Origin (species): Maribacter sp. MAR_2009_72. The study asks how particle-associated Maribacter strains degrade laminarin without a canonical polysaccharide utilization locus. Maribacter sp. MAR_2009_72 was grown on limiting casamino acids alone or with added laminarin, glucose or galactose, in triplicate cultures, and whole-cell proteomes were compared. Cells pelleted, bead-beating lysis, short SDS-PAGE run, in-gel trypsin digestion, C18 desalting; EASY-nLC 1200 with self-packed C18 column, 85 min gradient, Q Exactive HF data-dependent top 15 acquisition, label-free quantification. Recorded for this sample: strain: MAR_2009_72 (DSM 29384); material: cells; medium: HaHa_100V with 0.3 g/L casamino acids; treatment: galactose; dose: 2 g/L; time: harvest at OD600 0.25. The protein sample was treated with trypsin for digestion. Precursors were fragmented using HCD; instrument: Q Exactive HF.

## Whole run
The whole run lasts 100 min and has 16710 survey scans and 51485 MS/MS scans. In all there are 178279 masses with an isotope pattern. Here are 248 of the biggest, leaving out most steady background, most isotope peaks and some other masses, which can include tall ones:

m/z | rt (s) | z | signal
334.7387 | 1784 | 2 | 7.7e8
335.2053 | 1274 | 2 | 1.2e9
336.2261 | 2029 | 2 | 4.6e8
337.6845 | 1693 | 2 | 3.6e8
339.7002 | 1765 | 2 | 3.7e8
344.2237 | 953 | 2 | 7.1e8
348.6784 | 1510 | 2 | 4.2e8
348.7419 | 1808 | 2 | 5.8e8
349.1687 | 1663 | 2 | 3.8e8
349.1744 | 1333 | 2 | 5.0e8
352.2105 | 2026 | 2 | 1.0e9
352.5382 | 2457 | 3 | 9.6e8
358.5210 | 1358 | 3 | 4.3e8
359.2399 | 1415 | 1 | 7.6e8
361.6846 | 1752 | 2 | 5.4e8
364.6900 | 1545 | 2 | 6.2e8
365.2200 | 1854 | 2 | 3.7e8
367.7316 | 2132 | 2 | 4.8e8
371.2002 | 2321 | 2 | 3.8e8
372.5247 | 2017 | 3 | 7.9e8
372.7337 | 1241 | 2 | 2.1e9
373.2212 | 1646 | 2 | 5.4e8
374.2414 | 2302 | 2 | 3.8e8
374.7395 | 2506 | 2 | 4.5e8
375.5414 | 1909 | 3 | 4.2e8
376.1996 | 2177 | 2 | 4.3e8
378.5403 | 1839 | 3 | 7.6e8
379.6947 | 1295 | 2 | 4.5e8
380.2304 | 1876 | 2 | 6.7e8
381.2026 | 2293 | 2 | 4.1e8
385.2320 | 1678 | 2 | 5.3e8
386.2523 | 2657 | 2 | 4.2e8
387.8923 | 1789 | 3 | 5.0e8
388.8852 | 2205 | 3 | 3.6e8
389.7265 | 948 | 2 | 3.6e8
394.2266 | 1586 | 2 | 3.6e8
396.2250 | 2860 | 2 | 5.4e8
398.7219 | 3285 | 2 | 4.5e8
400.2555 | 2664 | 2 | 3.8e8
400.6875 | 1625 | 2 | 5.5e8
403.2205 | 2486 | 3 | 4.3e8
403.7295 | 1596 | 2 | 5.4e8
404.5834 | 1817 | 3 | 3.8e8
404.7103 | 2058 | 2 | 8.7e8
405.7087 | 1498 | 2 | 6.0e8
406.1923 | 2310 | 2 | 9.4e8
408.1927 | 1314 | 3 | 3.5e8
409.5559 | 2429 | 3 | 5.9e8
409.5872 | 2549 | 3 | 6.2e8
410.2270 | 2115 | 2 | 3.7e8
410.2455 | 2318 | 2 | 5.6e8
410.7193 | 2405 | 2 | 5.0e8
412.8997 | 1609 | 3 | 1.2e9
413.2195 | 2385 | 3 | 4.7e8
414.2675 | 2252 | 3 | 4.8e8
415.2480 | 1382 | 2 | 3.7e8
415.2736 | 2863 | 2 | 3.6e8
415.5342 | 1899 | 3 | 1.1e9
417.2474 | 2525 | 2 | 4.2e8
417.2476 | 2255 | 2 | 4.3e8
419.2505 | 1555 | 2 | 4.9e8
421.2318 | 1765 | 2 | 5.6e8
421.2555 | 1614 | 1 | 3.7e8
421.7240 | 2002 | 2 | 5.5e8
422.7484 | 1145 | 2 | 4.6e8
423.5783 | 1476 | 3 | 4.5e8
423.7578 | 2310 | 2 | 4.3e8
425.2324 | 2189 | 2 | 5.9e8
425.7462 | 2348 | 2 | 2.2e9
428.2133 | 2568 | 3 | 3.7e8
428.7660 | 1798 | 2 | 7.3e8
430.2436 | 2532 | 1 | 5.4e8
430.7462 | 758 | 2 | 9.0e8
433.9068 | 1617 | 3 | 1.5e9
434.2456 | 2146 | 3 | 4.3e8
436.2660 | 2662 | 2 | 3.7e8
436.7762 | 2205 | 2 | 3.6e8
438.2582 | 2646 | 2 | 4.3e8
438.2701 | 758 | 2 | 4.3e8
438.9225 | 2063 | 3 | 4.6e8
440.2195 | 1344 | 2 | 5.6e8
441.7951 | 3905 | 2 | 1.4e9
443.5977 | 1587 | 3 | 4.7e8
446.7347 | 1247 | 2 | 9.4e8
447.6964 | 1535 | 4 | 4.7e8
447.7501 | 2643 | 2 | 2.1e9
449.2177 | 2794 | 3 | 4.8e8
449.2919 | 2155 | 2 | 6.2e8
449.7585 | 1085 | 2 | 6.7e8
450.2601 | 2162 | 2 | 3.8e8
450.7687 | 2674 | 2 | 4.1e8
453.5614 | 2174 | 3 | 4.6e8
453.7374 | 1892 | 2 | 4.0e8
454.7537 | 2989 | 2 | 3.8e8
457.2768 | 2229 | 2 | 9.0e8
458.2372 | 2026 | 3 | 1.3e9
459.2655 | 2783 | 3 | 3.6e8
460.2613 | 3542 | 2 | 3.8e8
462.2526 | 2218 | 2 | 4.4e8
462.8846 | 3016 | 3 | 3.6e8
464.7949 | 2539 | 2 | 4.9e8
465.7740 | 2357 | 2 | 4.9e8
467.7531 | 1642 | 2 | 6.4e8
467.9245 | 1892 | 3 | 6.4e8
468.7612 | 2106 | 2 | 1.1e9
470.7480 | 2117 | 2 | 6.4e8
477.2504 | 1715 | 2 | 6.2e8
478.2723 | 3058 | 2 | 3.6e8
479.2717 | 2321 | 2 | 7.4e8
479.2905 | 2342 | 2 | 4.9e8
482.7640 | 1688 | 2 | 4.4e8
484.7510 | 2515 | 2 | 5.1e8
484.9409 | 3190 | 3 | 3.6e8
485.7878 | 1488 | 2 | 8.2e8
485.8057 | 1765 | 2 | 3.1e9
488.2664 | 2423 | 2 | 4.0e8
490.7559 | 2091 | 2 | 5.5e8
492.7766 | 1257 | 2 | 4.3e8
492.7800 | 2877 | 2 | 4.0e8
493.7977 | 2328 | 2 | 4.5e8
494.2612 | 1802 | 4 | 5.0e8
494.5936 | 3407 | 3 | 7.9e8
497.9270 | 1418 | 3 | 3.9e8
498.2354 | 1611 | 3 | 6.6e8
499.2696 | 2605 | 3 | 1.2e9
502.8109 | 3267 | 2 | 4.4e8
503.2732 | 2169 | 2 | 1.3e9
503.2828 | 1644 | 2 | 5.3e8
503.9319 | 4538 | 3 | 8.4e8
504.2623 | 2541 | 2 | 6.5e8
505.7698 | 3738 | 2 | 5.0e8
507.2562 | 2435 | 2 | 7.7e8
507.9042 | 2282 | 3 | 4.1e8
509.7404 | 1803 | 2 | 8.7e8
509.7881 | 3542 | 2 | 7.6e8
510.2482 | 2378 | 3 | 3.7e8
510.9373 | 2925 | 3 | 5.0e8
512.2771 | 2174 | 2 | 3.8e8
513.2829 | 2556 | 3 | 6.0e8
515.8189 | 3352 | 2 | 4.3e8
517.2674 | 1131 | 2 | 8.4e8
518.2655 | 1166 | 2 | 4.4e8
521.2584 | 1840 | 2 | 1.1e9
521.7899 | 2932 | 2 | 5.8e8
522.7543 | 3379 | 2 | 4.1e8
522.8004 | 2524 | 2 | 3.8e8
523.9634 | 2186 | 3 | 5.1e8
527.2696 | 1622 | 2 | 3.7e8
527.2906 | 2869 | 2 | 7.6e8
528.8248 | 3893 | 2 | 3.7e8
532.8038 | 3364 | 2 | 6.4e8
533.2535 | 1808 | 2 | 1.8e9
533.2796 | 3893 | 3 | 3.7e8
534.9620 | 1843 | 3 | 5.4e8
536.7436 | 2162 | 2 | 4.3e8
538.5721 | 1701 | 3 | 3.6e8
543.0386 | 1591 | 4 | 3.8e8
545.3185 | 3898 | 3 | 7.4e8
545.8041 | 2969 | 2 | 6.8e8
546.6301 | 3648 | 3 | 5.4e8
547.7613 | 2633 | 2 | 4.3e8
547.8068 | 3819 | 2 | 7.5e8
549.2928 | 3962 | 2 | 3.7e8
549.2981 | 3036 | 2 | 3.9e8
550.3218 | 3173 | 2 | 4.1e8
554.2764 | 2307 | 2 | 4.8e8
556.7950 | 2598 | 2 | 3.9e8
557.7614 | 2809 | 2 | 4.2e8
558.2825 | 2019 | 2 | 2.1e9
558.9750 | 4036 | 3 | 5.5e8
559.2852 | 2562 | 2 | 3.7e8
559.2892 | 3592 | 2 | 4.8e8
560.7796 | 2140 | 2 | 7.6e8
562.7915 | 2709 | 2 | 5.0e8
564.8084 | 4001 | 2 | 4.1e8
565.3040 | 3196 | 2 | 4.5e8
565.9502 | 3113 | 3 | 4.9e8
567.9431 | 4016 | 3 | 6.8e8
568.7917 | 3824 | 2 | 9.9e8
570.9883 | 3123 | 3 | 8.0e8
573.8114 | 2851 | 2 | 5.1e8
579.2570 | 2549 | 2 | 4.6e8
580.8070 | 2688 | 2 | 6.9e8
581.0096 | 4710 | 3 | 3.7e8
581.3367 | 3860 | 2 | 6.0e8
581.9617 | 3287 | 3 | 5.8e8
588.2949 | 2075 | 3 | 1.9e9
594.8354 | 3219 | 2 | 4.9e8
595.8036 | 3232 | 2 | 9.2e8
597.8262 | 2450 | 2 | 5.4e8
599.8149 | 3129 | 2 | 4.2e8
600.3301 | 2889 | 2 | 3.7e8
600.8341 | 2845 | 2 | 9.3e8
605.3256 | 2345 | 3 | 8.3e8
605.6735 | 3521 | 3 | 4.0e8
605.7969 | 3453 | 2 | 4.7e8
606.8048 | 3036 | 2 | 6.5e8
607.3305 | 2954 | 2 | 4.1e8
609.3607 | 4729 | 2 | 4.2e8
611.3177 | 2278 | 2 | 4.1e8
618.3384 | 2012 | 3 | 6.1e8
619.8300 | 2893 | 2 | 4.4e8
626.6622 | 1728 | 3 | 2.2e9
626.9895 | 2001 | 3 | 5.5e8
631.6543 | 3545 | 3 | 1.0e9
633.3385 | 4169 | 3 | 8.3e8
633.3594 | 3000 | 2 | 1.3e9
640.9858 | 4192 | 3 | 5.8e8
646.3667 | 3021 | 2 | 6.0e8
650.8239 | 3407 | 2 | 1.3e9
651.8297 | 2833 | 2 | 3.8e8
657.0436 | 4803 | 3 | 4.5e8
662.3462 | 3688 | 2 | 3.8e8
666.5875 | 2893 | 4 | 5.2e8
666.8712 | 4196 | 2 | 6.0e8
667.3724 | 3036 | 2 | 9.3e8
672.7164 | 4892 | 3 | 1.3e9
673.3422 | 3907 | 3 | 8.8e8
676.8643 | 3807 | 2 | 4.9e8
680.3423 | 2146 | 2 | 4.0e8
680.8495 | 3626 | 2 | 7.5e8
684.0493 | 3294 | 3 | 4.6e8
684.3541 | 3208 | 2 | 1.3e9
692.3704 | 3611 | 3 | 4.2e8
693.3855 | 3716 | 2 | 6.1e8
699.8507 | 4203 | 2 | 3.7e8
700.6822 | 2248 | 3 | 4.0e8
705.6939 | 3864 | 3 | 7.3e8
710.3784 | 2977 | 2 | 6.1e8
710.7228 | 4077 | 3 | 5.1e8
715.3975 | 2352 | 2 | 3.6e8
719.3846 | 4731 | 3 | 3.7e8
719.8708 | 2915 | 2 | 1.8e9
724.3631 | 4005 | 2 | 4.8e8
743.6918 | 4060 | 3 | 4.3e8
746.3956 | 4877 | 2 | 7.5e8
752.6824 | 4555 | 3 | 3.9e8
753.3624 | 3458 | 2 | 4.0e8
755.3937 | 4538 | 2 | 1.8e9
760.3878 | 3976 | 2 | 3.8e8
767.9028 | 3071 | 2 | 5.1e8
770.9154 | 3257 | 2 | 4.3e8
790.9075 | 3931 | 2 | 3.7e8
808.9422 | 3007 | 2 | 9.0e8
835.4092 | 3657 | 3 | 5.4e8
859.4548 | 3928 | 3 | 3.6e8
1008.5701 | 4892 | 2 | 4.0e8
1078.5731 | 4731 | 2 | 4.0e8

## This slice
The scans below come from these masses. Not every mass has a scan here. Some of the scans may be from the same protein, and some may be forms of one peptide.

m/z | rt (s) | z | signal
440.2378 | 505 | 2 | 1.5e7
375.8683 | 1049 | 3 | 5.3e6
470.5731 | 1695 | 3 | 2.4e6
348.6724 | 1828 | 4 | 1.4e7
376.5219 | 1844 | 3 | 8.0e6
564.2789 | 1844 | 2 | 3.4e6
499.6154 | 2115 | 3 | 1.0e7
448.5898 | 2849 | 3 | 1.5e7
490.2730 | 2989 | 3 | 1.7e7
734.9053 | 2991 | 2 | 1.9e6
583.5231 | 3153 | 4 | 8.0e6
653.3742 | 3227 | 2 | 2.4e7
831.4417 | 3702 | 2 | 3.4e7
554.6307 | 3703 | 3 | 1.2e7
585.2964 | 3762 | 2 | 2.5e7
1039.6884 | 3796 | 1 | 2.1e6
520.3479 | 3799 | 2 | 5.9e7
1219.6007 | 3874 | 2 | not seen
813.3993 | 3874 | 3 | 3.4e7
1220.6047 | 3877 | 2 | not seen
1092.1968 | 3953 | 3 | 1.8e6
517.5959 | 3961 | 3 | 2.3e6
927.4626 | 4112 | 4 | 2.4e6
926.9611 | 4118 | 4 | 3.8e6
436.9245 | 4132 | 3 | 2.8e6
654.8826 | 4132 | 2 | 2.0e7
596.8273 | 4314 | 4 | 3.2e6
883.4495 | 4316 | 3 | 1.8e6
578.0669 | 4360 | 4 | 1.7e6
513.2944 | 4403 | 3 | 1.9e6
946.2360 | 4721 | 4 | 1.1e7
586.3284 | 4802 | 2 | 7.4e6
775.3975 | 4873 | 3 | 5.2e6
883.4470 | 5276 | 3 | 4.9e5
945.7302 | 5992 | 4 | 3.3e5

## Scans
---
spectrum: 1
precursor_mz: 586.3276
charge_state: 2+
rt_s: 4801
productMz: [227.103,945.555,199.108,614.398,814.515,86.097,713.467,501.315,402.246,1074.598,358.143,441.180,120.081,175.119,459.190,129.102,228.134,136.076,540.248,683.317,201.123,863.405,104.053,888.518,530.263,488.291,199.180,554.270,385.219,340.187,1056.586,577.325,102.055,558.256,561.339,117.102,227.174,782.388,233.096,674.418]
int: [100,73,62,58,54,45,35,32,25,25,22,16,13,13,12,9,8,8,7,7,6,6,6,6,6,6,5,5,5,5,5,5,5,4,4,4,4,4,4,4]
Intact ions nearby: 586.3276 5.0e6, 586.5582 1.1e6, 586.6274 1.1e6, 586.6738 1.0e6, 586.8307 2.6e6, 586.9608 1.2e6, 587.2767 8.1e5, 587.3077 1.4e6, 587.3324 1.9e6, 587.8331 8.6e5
Ranked matches: {"PEMTVLVGGLR": 0.99}
Fragment ions:
86.097  immonium L/I
102.055  immonium E
104.053  immonium M
175.119  y1
199.108  a2
201.123  internal TV
227.103  b2
228.134  internal GGL
233.096  internal MT
358.143  b3
385.219  y4-NH3
402.246  y4
441.180  b4-H2O
459.190  b4
501.315  y5
530.263  a5
540.248  b5-H2O
558.256  b5
577.325  parent-H2O(2+)
614.398  y6
713.467  y7
814.515  y8
945.555  y9
1056.586  y10-H2O
1074.598  y10

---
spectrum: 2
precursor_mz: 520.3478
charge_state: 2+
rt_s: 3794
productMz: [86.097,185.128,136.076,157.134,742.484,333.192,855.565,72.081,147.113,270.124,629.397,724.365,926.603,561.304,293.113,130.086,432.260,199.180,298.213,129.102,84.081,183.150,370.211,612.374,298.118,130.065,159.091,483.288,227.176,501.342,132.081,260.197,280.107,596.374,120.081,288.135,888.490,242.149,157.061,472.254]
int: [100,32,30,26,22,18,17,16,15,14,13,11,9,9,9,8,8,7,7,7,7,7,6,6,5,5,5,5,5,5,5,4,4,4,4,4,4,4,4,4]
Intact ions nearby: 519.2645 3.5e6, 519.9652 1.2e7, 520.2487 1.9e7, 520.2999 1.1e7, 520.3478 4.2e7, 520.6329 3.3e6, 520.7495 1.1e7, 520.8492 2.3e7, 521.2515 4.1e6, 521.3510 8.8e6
Ranked matches: {"IAILQQLLK": 0.99}
Fragment ions:
84.081  immonium K-NH3
86.097  immonium L/I
129.102  y1-H2O
130.086  y1-NH3
147.113  y1
157.134  a2
185.128  b2
199.180  internal IL-CO
227.176  internal IL
242.149  internal LQ
260.197  y2
298.213  b3
370.211  internal LQQ
501.342  y4
612.374  y5-NH3
629.397  y5
742.484  y6
855.565  y7
926.603  y8

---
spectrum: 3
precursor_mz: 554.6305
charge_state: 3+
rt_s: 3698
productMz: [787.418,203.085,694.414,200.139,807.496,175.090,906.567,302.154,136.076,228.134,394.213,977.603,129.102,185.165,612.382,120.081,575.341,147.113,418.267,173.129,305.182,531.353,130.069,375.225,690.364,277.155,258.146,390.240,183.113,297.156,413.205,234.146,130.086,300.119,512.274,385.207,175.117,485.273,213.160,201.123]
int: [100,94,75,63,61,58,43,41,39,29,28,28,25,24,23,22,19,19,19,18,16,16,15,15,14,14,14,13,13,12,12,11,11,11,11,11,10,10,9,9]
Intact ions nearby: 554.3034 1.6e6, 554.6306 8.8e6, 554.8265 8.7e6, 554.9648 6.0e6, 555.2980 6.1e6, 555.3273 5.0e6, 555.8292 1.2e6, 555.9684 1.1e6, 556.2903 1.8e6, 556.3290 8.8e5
Ranked matches: {"NISLGYNLPDSIVEK": 0.99}
Fragment ions:
129.102  y1-H2O
130.069  y2-NH3(2+)
130.086  y1-NH3
136.076  immonium Y
147.113  y1
200.139  a2
228.134  b2
258.146  y2-H2O
297.156  b3-H2O
300.119  internal PDS
375.225  y3
385.207  y7-H2O(2+)
394.213  y7(2+)
413.205  internal LPDS
485.273  b5
512.274  internal PDSIV
575.341  y5
690.364  y6
787.418  y7
Further peaks fit a co-eluting peptide: MAVIYLLASK (2+), giving b2 203.085, y2 234.146, b3 302.154, y3 305.182, y4 418.267, y5 531.353, y6 694.414, y7 807.496, y8 906.567, y9 977.603

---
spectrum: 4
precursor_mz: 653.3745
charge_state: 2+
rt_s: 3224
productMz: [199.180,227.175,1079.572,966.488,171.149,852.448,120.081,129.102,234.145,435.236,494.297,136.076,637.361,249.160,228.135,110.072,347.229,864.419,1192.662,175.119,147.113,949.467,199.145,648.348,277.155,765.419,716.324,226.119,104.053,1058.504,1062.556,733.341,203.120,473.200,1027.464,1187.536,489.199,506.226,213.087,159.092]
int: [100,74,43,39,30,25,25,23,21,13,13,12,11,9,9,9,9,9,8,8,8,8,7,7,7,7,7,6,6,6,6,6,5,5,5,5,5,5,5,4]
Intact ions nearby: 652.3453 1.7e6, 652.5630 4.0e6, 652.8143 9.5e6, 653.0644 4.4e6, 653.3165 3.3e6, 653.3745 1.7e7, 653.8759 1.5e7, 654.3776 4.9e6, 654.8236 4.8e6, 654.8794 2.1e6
Ranked matches: {"ILLNSQE(+14.02)FISK": 0.90}
Fragment ions:
120.081  immonium F
129.102  y1-H2O
147.113  y1
199.180  a2
227.175  b2
228.135  internal LN
234.145  y2
347.229  y3
473.200  internal NSQE(+14.02)
494.297  y4
506.226  internal SQE(+14.02)F
637.361  y5
765.419  y6
852.448  y7
949.467  y8-NH3
966.488  y8
1062.556  y9-NH3
1079.572  y9
1192.662  y10

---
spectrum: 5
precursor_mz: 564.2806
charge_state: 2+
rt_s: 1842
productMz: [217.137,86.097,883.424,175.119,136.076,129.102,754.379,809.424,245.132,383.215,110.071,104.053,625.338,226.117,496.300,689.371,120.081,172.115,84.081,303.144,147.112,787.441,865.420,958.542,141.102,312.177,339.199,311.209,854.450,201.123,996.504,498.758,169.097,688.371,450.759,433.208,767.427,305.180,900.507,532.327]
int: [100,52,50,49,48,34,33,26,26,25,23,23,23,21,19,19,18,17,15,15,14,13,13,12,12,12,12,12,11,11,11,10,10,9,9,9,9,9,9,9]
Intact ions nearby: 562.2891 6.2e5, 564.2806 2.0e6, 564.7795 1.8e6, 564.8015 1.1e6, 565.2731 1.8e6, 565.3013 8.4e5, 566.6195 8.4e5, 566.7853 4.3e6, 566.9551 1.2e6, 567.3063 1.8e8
Ranked matches: {"MLEEEIAHR": 0.99}
Fragment ions:
86.097  immonium L/I
104.053  immonium M
110.071  immonium H
175.119  y1
217.137  a2
245.132  b2
312.177  y2
383.215  y3
433.208  y7-H2O(2+)
496.300  y4
498.758  y8(2+)
625.338  y5
754.379  y6
865.420  y7-H2O
883.424  y7
996.504  y8

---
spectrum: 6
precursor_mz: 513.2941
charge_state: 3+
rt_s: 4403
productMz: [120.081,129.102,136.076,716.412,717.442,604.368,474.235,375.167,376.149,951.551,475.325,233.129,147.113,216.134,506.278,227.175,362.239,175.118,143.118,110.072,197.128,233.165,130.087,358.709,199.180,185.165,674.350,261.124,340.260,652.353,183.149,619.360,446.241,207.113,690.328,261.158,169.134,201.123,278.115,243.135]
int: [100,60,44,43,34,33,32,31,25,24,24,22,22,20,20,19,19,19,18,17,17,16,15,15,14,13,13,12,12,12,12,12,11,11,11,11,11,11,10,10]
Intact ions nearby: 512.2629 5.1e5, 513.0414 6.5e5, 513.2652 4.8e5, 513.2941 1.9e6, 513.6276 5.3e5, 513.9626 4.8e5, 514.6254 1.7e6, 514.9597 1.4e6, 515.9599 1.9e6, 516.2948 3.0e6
Ranked matches: {"PYNVLSFLEISKK": 0.99}
Fragment ions:
120.081  immonium F
129.102  y1-H2O
130.087  y1-NH3
136.076  immonium Y
147.113  y1
201.123  internal LS
216.134  internal SK
233.129  a2
233.165  internal FL-CO
243.135  internal LE
261.124  b2
261.158  internal FL
278.115  internal YN
362.239  y3
375.167  b3
446.241  a4
474.235  b4
475.325  y4
604.368  y5
674.350  b6
951.551  y8

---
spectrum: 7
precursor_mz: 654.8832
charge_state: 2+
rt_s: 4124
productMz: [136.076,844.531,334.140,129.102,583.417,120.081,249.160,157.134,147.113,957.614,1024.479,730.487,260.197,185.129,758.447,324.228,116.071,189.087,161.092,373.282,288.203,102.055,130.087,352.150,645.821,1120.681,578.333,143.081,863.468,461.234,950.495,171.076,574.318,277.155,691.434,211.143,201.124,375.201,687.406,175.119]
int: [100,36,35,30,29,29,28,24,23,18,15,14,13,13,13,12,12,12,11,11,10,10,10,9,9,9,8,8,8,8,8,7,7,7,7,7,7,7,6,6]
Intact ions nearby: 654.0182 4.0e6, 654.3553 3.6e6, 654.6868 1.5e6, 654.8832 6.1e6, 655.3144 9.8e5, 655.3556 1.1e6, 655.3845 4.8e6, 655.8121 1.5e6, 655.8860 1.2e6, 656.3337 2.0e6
Ranked matches: {"STYINFPILLK": 0.85, "STYINFPLLLK": 0.15}
The sequence fits with Ile and with Leu.
Protein: PorT protein (CJ263_13745, A0A223V8H8, Maribacter cobaltidurans)
Fragment ions, assuming the first:
120.081  immonium F
129.102  y1-H2O
130.087  y1-NH3
136.076  immonium Y
147.113  y1
161.092  a2
171.076  b2-H2O
189.087  b2
211.143  internal PI
249.160  internal YI-CO
260.197  y2
277.155  internal YI
324.228  internal PIL
334.140  b3-H2O
352.150  b3
373.282  y3
375.201  internal INF
583.417  y5
730.487  y6
844.531  y7
957.614  y8
1120.681  y9

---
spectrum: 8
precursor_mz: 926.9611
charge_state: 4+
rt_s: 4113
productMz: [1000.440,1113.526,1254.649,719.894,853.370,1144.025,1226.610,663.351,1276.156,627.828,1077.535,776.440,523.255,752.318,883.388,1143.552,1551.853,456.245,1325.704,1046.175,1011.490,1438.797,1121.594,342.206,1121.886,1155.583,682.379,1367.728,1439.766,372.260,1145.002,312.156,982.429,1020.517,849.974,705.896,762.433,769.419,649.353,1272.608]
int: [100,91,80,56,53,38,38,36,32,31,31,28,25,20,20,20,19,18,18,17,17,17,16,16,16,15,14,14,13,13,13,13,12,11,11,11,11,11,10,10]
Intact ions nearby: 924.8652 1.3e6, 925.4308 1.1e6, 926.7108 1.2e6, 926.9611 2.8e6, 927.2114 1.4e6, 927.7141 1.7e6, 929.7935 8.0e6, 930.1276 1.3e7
Ranked matches: {"DLININIDHSQMGVGGDNSWGLLPHDEYQIKPK as its M+1 isotope": 0.85}
Fragment ions:
342.206  b3
372.260  y3
456.245  b4
627.828  y10(2+)
769.419  y13(2+)
1077.535  y19(2+)
1155.583  y21(2+)
1254.649  y10
1367.728  y11

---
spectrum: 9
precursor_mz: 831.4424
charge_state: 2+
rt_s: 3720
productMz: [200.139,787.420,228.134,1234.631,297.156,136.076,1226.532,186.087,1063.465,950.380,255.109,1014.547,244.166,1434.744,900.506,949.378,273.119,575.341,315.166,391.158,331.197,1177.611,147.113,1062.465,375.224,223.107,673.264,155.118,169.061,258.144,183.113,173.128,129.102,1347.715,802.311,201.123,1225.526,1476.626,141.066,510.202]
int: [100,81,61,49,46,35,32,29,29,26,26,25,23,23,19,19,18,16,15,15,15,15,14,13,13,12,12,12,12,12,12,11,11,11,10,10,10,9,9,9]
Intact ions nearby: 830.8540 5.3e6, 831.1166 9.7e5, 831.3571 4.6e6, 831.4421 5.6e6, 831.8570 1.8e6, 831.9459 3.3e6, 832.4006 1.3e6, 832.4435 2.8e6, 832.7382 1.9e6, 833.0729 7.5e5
The same neutral mass as scan 3, in a different charge state and at about the same time. Shared peaks include that scan's b2, y1, y3, y5 and y7.
Ranked matches: {"NISLGYNLPDSIVEK": 0.99}
Fragment ions:
129.102  y1-H2O
136.076  immonium Y
147.113  y1
173.128  internal IS-CO
183.113  internal IS-H2O
200.139  a2
201.123  internal IS
228.134  b2
258.144  y2-H2O
297.156  b3-H2O
315.166  b3
375.224  y3
575.341  y5
787.420  y7
900.506  y8
1014.547  y9
1177.611  y10
1234.631  y11
1347.715  y12
1434.744  y13

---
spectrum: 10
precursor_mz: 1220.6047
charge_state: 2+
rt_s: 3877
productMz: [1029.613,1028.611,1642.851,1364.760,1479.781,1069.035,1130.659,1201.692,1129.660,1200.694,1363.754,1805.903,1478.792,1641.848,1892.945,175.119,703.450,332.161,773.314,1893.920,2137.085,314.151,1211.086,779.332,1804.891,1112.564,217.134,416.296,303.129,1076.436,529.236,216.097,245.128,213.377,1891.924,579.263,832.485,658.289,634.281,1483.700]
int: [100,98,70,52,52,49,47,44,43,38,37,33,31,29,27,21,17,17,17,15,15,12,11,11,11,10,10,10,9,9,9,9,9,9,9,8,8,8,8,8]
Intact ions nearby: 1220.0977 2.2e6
Ranked matches: {"SGASPFSYYDYATPVESSILKR as its M+2 isotope": 0.99}
Fragment ions:
175.119  y1
216.097  b3
303.129  b4
314.151  internal SPF-H2O
332.161  internal SPF
416.296  y3
529.236  b6-H2O
634.281  b7
658.289  internal PFSYY
703.450  y6
773.314  internal PFSYYD
779.332  b8-H2O
832.485  y7
1028.611  y9
1029.613  y9 M+1
1129.660  y10
1130.659  y10 M+1
1200.694  y11
1201.692  y11 M+1
1211.086  parent-NH3(2+)
1363.754  y12
1364.760  y12 M+1
1478.792  y13
1641.848  y14
1642.851  y14 M+1
1804.891  y15
1805.903  y15 M+1
1891.924  y16

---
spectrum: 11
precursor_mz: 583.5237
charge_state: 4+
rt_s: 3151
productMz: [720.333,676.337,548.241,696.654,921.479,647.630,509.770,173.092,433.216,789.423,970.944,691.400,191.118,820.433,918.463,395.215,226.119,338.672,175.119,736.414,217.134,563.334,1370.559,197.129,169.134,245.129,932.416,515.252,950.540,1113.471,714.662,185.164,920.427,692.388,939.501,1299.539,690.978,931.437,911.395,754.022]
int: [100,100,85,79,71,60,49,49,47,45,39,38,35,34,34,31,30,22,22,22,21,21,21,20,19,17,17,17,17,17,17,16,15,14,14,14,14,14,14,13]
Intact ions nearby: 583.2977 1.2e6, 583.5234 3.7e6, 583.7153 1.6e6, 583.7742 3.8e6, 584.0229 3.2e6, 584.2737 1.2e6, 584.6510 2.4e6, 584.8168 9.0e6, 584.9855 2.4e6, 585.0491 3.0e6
Ranked matches: {"ATAFTEDRDFMQEIKDNSGR": 0.99}
Fragment ions:
173.092  b2
175.119  y1
226.119  y6(3+)
338.672  y6(2+)
395.215  y7(2+)
433.216  y4
515.252  y9-NH3(2+)
548.241  y5
647.630  y16(3+)
676.337  y6
696.654  y17(3+)
720.333  y12(2+)
754.022  y19(3+)
789.423  y7
918.463  y8
920.427  y15(2+)
970.944  y16(2+)

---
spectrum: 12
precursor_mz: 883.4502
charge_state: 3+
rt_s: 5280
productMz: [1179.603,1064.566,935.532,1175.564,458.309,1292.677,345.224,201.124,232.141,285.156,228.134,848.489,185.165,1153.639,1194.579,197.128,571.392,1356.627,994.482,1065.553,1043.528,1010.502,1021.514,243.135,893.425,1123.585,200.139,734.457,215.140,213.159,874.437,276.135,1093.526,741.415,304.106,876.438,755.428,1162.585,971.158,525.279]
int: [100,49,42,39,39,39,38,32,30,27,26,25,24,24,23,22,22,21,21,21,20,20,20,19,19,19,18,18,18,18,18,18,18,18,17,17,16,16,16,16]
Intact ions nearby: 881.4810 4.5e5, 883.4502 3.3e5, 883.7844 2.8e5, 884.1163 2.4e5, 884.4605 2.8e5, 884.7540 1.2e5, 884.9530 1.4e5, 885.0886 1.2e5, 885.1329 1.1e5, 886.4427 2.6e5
Ranked matches: {"LWAQHWAQATYIDESNYLIIGR": 0.99}
Fragment ions:
232.141  y2
345.224  y3
458.309  y4
571.392  y5
734.457  y6
848.489  y7
893.425  b7
935.532  y8
1021.514  b8
1064.566  y9
1162.585  y10-NH3
1175.564  b10-H2O
1179.603  y10
1292.677  y11
1356.627  b11

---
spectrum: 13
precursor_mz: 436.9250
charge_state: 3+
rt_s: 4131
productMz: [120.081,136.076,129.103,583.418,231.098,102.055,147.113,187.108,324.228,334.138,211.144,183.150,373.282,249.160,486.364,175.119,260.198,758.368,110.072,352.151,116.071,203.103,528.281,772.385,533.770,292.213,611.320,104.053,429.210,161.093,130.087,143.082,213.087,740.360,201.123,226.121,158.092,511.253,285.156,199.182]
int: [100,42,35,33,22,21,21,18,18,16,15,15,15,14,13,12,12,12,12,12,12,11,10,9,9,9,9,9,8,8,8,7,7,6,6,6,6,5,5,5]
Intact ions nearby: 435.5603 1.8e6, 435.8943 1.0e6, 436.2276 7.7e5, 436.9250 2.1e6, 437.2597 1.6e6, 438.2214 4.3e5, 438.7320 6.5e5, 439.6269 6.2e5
The same neutral mass as scan 7, in a different charge state and at about the same time. Shared peaks include that scan's b3, y1, y2, y3 and y5.
Ranked matches: {"STYINFPILLK": 0.85, "STYINFPLLLK": 0.15}
The sequence fits with Ile and with Leu.
Protein: PorT protein (CJ263_13745, A0A223V8H8, Maribacter cobaltidurans)
Fragment ions, assuming the first:
120.081  immonium F
129.103  y1-H2O
130.087  y1-NH3
136.076  immonium Y
147.113  y1
161.093  a2
183.150  internal PI-CO
211.144  internal PI
260.198  y2
292.213  y5(2+)
324.228  internal PIL
334.138  b3-H2O
352.151  b3
373.282  y3
486.364  y4
583.418  y5

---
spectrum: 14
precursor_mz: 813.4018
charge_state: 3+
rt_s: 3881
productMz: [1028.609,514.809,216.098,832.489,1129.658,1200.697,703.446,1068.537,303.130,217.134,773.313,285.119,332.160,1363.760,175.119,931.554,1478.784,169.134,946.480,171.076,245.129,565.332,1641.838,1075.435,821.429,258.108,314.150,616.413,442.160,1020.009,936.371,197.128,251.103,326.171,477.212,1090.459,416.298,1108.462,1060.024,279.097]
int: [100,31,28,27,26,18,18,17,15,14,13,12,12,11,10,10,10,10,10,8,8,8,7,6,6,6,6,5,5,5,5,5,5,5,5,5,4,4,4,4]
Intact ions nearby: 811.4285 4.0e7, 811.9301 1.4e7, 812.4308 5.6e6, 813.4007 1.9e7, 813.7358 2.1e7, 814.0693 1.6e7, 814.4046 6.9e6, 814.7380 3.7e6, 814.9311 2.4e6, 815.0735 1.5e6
Ranked matches: {"SGASPFSYYDYATPVESSILKR": 0.99}
Fragment ions:
169.134  internal PV-CO
175.119  y1
197.128  internal PV
216.098  b3
217.134  internal PF-CO
245.129  internal PF
251.103  internal SY
279.097  internal YD
285.119  b4-H2O
303.130  b4
314.150  internal SPF-H2O
326.171  internal PVE
332.160  internal SPF
416.298  y3
442.160  internal YYD
514.809  y9(2+)
565.332  y10(2+)
616.413  y5
703.446  y6
773.313  internal PFSYYD
821.429  y14(2+)
832.489  y7
931.554  y8
946.480  y16(2+)
1020.009  y17(2+)
1028.609  y9
1060.024  y18-NH3(2+)
1068.537  y18(2+)
1075.435  b10
1129.658  y10
1200.697  y11
1363.760  y12
1478.784  y13
1641.838  y14

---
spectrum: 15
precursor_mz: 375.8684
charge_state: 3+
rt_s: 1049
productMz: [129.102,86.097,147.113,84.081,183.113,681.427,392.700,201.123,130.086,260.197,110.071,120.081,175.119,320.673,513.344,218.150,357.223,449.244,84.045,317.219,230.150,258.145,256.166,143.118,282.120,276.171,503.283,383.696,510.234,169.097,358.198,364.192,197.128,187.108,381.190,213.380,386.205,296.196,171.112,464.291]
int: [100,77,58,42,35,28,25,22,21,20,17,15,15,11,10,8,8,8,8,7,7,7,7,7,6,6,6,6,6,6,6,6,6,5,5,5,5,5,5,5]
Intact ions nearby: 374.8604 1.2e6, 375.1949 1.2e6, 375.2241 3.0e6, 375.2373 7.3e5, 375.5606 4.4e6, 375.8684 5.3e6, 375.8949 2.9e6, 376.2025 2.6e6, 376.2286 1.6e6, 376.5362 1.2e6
Ranked matches: {"EVLGSHVEQK": 0.99}
Fragment ions:
84.045  immonium E-H2O
84.081  immonium K-NH3
86.097  immonium L/I
110.071  immonium H
129.102  y1-H2O
130.086  y1-NH3
143.118  internal LG-CO
147.113  y1
171.112  internal LG
201.123  a2
258.145  y2-NH3
282.120  internal GSH
320.673  y5(2+)
364.192  y6(2+)
381.190  internal GSHV
383.696  y7-H2O(2+)
386.205  y3-H2O
392.700  y7(2+)
449.244  y8(2+)
503.283  y4

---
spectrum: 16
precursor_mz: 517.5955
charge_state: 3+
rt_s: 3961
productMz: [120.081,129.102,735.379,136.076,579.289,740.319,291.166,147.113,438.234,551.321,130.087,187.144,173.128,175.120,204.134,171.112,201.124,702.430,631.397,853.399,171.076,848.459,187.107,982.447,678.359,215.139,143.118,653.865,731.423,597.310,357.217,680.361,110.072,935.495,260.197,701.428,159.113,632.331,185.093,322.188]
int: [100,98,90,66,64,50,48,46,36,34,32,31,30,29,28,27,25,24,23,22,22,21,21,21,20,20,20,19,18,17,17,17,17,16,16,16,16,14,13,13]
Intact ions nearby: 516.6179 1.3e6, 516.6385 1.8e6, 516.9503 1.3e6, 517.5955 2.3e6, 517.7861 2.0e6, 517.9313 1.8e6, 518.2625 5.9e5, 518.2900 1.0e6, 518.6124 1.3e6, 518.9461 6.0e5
Ranked matches: {"EDIERDIELFSGK": 0.99}
Fragment ions:
120.081  immonium F
129.102  y1-H2O
130.087  y1-NH3
147.113  y1
187.107  y2-NH3
204.134  y2
291.166  y3
438.234  y4
551.321  y5
597.310  y10(2+)
680.361  y6
740.319  b6-H2O
853.399  b7-H2O
982.447  b8-H2O

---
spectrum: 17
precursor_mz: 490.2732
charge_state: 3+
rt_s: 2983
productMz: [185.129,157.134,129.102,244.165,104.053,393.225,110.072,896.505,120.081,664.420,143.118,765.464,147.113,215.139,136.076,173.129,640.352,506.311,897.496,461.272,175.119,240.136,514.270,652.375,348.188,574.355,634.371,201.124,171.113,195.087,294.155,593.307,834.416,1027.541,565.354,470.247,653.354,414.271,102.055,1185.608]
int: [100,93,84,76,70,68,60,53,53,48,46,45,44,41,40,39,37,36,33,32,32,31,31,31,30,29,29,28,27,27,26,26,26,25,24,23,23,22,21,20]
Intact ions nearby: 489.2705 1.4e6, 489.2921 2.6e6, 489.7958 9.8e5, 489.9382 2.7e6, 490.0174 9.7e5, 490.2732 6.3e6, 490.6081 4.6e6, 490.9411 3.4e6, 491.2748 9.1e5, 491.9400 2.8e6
Ranked matches: {"IAVSAMMLTHGLPK": 0.99}
Protein: Oxidoreductase (SAMN05192545_1744, A0ABY0UG56, Maribacter dokdonensis)
Fragment ions:
104.053  immonium M
110.072  immonium H
129.102  y1-H2O
143.118  internal AV-CO
147.113  y1
157.134  a2
171.113  internal AV
185.129  b2
195.087  internal HG
215.139  internal LT
244.165  y2
414.271  y4
514.270  y9(2+)
593.307  y11(2+)
634.371  y6-H2O
652.375  y6
765.464  y7
896.505  y8
1027.541  y9
1185.608  y11

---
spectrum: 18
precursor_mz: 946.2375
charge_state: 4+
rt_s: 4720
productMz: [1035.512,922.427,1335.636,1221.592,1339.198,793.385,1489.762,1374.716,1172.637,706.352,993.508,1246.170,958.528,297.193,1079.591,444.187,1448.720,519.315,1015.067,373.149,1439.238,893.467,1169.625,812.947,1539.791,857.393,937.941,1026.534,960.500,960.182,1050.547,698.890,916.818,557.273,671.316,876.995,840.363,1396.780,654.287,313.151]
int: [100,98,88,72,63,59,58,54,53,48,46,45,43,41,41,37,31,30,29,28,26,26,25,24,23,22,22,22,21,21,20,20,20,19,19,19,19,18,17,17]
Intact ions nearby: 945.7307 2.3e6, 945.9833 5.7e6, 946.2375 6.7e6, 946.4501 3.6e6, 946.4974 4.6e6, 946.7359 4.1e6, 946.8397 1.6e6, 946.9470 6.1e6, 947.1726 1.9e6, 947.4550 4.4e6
Ranked matches: {"LAGMTGTAVTEAGEFWEIYKLDVMEIPTNRPIAR as its M+2 isotope": 0.90}
Fragment ions:
313.151  internal PTN
519.315  y9(2+)
698.890  y12(2+)
812.947  y14(2+)
876.995  y15(2+)
916.818  y23(3+)
958.528  y16(2+)
993.508  y25(3+)
1015.067  y17(2+)
1026.534  y26(3+)
1079.591  y18(2+)
1172.637  y19(2+)
1246.170  y20(2+)
1339.198  y22(2+)
1374.716  y23(2+)
1396.780  y12
1439.238  y24(2+)
1489.762  y25(2+)

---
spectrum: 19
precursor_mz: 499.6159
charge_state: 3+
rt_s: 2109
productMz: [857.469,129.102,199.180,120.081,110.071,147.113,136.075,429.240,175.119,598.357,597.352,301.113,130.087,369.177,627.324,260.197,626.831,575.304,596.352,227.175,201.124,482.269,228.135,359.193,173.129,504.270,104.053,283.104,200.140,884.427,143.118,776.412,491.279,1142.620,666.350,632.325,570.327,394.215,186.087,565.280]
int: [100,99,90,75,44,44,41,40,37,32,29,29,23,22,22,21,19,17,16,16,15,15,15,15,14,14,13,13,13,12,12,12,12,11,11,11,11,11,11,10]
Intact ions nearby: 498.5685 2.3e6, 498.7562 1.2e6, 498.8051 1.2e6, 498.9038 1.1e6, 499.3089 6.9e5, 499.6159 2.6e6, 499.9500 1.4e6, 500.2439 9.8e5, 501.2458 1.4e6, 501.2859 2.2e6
Ranked matches: {"IIQGDIPENLKEK": 0.90}
Fragment ions:
129.102  y1-H2O
130.087  y1-NH3
147.113  y1
199.180  a2
227.175  b2
301.113  internal QGD
429.240  y7(2+)
626.831  y11-H2O(2+)
627.324  y11-NH3(2+)
857.469  y7

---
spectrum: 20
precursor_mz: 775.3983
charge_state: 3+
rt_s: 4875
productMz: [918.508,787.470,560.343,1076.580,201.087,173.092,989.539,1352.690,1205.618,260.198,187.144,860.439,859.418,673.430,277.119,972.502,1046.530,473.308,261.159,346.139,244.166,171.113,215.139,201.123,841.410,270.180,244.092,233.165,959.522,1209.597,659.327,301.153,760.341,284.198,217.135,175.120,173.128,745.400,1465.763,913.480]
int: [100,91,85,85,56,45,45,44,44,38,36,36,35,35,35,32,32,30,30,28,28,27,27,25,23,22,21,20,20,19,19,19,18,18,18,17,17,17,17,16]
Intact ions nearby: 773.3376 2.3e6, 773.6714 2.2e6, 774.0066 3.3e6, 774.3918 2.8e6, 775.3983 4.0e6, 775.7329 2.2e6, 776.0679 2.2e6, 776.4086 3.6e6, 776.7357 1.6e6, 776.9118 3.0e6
Ranked matches: {"AESSSIQGVIFESAMNISNVLK": 0.99}
Fragment ions:
173.092  a2
173.128  internal SI-CO
201.087  b2
201.123  internal SI
233.165  internal IF-CO
260.198  y2
261.159  internal IF
270.180  internal GVI
277.119  internal FE
301.153  internal SNV
473.308  y4
560.343  y5
673.430  y6
760.341  b8
787.470  y7
841.410  b9-H2O
859.418  b9
918.508  y8
972.502  b10
989.539  y9
1076.580  y10
1205.618  y11
1352.690  y12
1465.763  y13

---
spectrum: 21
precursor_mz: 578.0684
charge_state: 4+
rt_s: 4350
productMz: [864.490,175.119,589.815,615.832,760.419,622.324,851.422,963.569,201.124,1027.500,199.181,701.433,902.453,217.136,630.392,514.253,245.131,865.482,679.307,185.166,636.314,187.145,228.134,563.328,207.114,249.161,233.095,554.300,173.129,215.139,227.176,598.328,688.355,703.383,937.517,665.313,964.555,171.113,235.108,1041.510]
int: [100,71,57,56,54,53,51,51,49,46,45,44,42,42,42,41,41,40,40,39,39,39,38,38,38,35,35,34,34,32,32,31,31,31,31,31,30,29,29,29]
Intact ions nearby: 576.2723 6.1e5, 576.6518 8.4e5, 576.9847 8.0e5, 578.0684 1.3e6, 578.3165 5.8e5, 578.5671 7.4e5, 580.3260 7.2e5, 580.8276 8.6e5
Ranked matches: {"ITDKETVDVITMVYAGLANKK": 0.90}
Fragment ions:
187.145  a2
215.139  b2
589.815  y11-NH3(2+)
598.328  y11(2+)
630.392  y6
688.355  b6
701.433  y7
864.490  y8
902.453  b8
963.569  y9

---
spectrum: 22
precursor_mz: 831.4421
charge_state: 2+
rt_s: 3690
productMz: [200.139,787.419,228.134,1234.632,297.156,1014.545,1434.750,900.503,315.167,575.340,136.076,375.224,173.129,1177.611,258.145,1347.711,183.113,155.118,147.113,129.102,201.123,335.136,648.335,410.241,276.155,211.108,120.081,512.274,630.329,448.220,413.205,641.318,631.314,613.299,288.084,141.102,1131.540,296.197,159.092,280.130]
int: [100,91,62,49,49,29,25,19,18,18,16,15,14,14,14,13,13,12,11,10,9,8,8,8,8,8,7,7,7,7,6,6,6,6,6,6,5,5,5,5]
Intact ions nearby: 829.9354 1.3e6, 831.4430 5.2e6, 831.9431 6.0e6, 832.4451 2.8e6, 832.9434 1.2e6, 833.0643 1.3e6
The same neutral mass as scan 3, in a different charge state and at about the same time. Shared peaks include scan 3's b2, y1, y3, y5 and y7.
Ranked matches: {"NISLGYNLPDSIVEK": 0.99}
Fragment ions:
129.102  y1-H2O
136.076  immonium Y
147.113  y1
173.129  internal IS-CO
183.113  internal IS-H2O
200.139  a2
201.123  internal IS
211.108  b2-NH3
228.134  b2
258.145  y2-H2O
276.155  y2
297.156  b3-H2O
315.167  b3
335.136  internal GYN
375.224  y3
410.241  b4-H2O
413.205  internal LPDS
448.220  internal LGYN
512.274  internal PDSIV
575.340  y5
630.329  b6-H2O
631.314  b6-NH3
641.318  internal PDSIVE
648.335  b6
787.419  y7
900.503  y8
1014.545  y9
1177.611  y10
1234.632  y11
1347.711  y12
1434.750  y13

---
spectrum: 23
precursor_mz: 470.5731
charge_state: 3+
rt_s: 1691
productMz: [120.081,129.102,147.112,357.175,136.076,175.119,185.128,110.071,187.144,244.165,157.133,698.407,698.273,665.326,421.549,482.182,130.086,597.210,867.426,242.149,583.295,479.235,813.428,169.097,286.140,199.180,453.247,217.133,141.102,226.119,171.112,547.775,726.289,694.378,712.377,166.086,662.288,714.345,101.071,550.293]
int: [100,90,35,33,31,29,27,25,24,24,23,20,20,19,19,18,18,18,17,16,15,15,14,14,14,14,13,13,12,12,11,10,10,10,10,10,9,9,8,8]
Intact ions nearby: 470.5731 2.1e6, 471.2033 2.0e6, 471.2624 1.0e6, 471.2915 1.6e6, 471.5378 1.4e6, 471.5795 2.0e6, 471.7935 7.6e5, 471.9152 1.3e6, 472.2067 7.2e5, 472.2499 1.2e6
Ranked matches: {"FPAGAVDNYKAEK": 0.90}
Fragment ions:
120.081  immonium F
129.102  y1-H2O
130.086  y1-NH3
136.076  immonium Y
147.112  y1
217.133  a2
226.119  internal PAG
286.140  internal AVD
421.549  y12(3+)
547.775  y10(2+)
583.295  y11(2+)
867.426  y7

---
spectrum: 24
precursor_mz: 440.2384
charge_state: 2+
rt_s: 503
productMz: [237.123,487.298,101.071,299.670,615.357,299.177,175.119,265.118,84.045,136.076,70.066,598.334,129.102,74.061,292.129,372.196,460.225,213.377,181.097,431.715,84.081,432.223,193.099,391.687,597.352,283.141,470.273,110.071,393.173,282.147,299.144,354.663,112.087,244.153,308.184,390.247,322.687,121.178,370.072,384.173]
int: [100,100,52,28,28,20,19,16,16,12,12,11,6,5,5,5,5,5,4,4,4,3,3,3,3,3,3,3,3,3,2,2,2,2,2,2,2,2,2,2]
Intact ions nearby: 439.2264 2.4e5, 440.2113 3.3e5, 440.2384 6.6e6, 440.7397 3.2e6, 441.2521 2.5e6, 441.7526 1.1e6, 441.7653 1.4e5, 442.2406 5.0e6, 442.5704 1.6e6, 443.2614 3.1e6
Ranked matches: {"TYQPSKR": 0.98}
Fragment ions:
70.066  immonium P
74.061  a1
84.045  immonium Q-NH3
84.081  immonium K-NH3
101.071  immonium Q
112.087  immonium R-NH3
136.076  immonium Y
175.119  y1
237.123  a2
244.153  y4(2+)
265.118  b2
292.129  internal YQ
299.177  y5-H2O(2+)
299.670  y5-NH3(2+)
308.184  y5(2+)
390.247  y3
393.173  b3
470.273  y4-NH3
487.298  y4
597.352  y5-H2O
598.334  y5-NH3
615.357  y5

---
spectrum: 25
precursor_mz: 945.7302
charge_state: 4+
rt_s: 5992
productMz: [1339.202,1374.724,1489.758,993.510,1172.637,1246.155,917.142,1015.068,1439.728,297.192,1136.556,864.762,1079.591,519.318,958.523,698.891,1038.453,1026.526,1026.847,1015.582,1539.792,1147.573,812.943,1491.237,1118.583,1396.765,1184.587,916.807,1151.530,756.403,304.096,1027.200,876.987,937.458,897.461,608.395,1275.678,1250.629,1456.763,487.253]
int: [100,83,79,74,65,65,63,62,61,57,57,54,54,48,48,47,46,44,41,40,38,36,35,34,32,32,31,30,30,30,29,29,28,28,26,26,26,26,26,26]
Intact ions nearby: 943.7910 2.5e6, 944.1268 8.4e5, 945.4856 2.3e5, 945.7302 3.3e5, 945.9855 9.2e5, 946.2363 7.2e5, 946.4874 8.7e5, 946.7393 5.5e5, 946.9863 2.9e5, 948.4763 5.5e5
Ranked matches: {"LAGMTGTAVTEAGEFWEIYKLDVMEIPTNRPIAR": 0.90}
Fragment ions:
519.318  y9(2+)
698.891  y12(2+)
756.403  y13(2+)
812.943  y14(2+)
876.987  y15(2+)
916.807  y23(3+)
917.142  y23(3+) M+1
958.523  y16(2+)
993.510  y25(3+)
1015.068  y17(2+)
1026.526  y26(3+)
1079.591  y18(2+)
1172.637  y19(2+)
1246.155  y20(2+)
1339.202  y22(2+)
1374.724  y23(2+)
1396.765  y12
1489.758  y25(2+)

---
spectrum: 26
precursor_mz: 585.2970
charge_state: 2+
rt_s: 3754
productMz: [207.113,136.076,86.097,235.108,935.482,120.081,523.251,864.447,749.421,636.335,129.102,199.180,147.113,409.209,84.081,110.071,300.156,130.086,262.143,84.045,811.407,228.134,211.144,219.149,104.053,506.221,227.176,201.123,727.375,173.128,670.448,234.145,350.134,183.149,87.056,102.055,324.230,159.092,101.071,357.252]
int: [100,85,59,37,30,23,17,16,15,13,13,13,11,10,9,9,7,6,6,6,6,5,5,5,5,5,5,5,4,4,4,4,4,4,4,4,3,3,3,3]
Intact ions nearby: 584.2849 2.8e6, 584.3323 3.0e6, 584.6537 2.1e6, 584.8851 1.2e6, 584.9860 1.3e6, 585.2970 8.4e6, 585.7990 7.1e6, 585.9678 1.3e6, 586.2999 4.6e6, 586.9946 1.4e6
Ranked matches: {"AYADLLNFDK": 0.99}
Fragment ions:
84.081  immonium K-NH3
86.097  immonium L/I
87.056  immonium N
120.081  immonium F
129.102  y1-H2O
130.086  y1-NH3
136.076  immonium Y
147.113  y1
199.180  internal LL-CO
207.113  a2
227.176  internal LL
228.134  internal LN
235.108  b2
262.143  y2
300.156  internal ADL
350.134  internal YAD
409.209  y3
506.221  y4-NH3
523.251  y4
636.335  y5
749.421  y6
864.447  y7
935.482  y8

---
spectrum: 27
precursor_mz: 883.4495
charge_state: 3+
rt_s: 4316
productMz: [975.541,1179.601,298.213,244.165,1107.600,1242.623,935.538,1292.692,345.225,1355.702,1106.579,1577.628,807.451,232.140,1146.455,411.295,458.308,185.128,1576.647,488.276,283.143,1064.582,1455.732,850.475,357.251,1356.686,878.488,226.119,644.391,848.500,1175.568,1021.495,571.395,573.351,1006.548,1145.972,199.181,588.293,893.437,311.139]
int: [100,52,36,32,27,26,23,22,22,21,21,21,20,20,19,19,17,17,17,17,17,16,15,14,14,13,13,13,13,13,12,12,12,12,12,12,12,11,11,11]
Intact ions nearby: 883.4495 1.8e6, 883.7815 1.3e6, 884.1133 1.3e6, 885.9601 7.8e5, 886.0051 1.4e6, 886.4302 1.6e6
The same precursor as scan 12, but 16 min earlier. Recurring here: scan 12's y3, y4, y5, y7, y8, y9, y10 and y11.
Ranked matches: {"LWAQHWAQATYIDESNYLIIGR": 0.98}
Fragment ions:
232.140  y2
345.225  y3
458.308  y4
571.395  y5
588.293  b10-H2O(2+)
848.500  y7
893.437  b7
935.538  y8
1021.495  b8
1064.582  y9
1175.568  b10-H2O
1179.601  y10
1292.692  y11
1455.732  y12

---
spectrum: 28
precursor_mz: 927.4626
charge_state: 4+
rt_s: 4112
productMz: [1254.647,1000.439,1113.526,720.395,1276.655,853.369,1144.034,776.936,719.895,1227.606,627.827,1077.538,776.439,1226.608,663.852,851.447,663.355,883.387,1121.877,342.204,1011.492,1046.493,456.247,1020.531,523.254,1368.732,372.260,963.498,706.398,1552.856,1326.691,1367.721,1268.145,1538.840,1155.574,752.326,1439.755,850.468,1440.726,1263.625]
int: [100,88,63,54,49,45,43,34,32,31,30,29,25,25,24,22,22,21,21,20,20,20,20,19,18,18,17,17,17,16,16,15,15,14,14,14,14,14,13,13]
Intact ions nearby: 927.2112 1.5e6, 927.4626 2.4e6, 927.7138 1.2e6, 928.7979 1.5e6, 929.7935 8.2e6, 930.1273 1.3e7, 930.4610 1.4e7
Ranked matches: {"DLININIDHSQMGVGGDNSWGLLPHDEYQIKPK as its M+3 isotope": 0.90}
Fragment ions:
342.204  b3
372.260  y3
456.247  b4
627.827  y10(2+)
1011.492  y17-H2O(2+)
1020.531  y8
1077.538  y19(2+)
1155.574  y21(2+)
1254.647  y10
1263.625  b11
1367.721  y11
1368.732  y11 M+1

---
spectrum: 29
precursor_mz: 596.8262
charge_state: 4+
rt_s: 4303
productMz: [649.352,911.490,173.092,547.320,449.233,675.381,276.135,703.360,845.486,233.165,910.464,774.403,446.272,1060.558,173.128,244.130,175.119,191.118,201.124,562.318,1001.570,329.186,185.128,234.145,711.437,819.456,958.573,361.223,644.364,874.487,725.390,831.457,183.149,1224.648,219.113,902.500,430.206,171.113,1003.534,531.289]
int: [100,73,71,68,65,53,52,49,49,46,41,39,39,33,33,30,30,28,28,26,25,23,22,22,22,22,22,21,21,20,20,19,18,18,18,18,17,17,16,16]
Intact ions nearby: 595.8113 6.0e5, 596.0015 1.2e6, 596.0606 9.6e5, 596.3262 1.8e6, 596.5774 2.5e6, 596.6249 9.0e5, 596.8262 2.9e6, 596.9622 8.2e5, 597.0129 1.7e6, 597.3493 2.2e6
Ranked matches: not identified
Some peaks fit a peptide that may have been co-isolated: FLDDKLVLGLQTSIAR (3+), giving y1 175.119, y4 446.272, y5 547.320, y6 675.381, b7 831.457, y8 845.486, y9 958.573, b9 1001.570

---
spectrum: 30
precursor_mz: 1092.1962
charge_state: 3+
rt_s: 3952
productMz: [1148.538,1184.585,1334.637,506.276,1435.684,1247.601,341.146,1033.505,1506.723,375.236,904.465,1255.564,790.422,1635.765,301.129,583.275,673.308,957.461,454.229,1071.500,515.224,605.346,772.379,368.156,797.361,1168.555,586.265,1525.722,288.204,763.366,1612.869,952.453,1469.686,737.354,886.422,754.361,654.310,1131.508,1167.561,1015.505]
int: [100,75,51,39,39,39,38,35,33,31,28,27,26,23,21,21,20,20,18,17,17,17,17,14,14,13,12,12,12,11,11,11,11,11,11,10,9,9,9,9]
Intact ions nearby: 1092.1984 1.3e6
Ranked matches: {"YHSWVVNANLPNELEATSVDENGQVMSLR as its M+2 isotope": 0.65, "YHSWVVNANLPN(+0.98)ELEATSVDENGQVMSLR as its M+1 isotope": 0.35}
Deamidation and a 13C precursor both add about 1 Da.
Fragment ions, assuming the first:
288.204  y2
301.129  b2
341.146  internal PNE
375.236  y3
454.229  internal LPNE
506.276  y4
583.275  internal PNELE
605.346  y5
654.310  internal PNELEA
673.308  b5
754.361  b6-H2O
772.379  b6
790.422  y7
886.422  b7
904.465  y8
957.461  b8
1015.505  y9-H2O
1033.505  y9
1071.500  b9
1131.508  y10-NH3
1148.538  y10
1167.561  b10-NH3
1168.555  b10-NH3 M+1
1184.585  b10
1247.601  y11
1334.637  y12
1435.684  y13
1506.723  y14
1635.765  y15

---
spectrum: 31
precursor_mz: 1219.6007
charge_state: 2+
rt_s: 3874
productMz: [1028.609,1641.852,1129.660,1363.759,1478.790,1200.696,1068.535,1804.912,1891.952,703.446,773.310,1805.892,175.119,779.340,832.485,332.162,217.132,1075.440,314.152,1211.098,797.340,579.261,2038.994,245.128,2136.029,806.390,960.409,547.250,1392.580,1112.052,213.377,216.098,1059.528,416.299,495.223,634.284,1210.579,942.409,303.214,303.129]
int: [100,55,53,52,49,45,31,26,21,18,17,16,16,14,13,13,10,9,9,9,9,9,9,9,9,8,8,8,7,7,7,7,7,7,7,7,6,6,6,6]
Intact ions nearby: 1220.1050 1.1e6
Same neutral mass as scan 14, in a different charge state and at about the same time. Recurring here: that scan's y7, y9, y10, y11, y12, y13, y14 and y18(2+).
Ranked matches: {"SGASPFSYYDYATPVESSILKR": 0.99}
Fragment ions:
175.119  y1
216.098  b3
217.132  internal PF-CO
245.128  internal PF
303.129  b4
303.214  y2
314.152  internal SPF-H2O
332.162  internal SPF
416.299  y3
495.223  internal PFSY
547.250  b6
634.284  b7
703.446  y6
773.310  internal PFSYYD
779.340  b8-H2O
797.340  b8
832.485  y7
942.409  b9-H2O
960.409  b9
1028.609  y9
1059.528  y18-H2O(2+)
1068.535  y18(2+)
1075.440  b10
1112.052  y19(2+)
1129.660  y10
1200.696  y11
1363.759  y12
1392.580  b13-H2O
1478.790  y13
1641.852  y14
1804.912  y15
1891.952  y16
2038.994  y17

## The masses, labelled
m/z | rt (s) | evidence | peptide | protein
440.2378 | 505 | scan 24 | TYQPSKR | -
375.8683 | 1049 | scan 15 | EVLGSHVEQK | -
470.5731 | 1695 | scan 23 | FPAGAVDNYKAEK | -
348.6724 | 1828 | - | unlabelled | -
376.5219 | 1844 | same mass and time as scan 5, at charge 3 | MLEEEIAHR | -
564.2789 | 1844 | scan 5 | MLEEEIAHR | -
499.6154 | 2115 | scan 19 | IIQGDIPENLKEK | -
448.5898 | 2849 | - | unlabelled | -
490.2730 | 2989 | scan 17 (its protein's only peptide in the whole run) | IAVSAMMLTHGLPK | Oxidoreductase (A0ABY0UG56) (rests on one peptide)
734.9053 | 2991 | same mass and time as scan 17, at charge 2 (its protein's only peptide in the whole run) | IAVSAMMLTHGLPK | Oxidoreductase (A0ABY0UG56) (rests on one peptide)
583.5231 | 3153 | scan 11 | ATAFTEDRDFMQEIKDNSGR | -
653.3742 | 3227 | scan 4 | ILLNSQE(+14.02)FISK | -
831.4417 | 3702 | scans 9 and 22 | NISLGYNLPDSIVEK | -
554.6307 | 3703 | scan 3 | NISLGYNLPDSIVEK | -
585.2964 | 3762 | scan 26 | AYADLLNFDK | -
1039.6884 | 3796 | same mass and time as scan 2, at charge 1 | IAILQQLLK | -
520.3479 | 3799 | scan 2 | IAILQQLLK | -
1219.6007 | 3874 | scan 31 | SGASPFSYYDYATPVESSILKR | -
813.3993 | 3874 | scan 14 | SGASPFSYYDYATPVESSILKR | -
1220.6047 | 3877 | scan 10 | SGASPFSYYDYATPVESSILKR as its M+2 isotope | -
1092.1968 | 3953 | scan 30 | YHSWVVNANLPNELEATSVDENGQVMSLR as its M+2 isotope (uncertain) | -
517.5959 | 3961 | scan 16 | EDIERDIELFSGK | -
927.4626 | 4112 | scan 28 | DLININIDHSQMGVGGDNSWGLLPHDEYQIKPK as its M+3 isotope | -
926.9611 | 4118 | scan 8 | DLININIDHSQMGVGGDNSWGLLPHDEYQIKPK as its M+1 isotope | -
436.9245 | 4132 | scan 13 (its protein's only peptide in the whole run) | STYINFPILLK | PorT protein (A0A223V8H8) (rests on one peptide)
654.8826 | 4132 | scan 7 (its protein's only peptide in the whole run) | STYINFPILLK | PorT protein (A0A223V8H8) (rests on one peptide)
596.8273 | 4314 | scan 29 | unlabelled | -
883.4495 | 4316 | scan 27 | LWAQHWAQATYIDESNYLIIGR | -
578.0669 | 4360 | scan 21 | ITDKETVDVITMVYAGLANKK | -
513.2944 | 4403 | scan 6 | PYNVLSFLEISKK | -
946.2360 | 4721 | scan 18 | LAGMTGTAVTEAGEFWEIYKLDVMEIPTNRPIAR as its M+2 isotope | -
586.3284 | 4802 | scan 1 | PEMTVLVGGLR | -
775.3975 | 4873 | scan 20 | AESSSIQGVIFESAMNISNVLK | -
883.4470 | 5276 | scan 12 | LWAQHWAQATYIDESNYLIIGR | -
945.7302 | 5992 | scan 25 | LAGMTGTAVTEAGEFWEIYKLDVMEIPTNRPIAR | -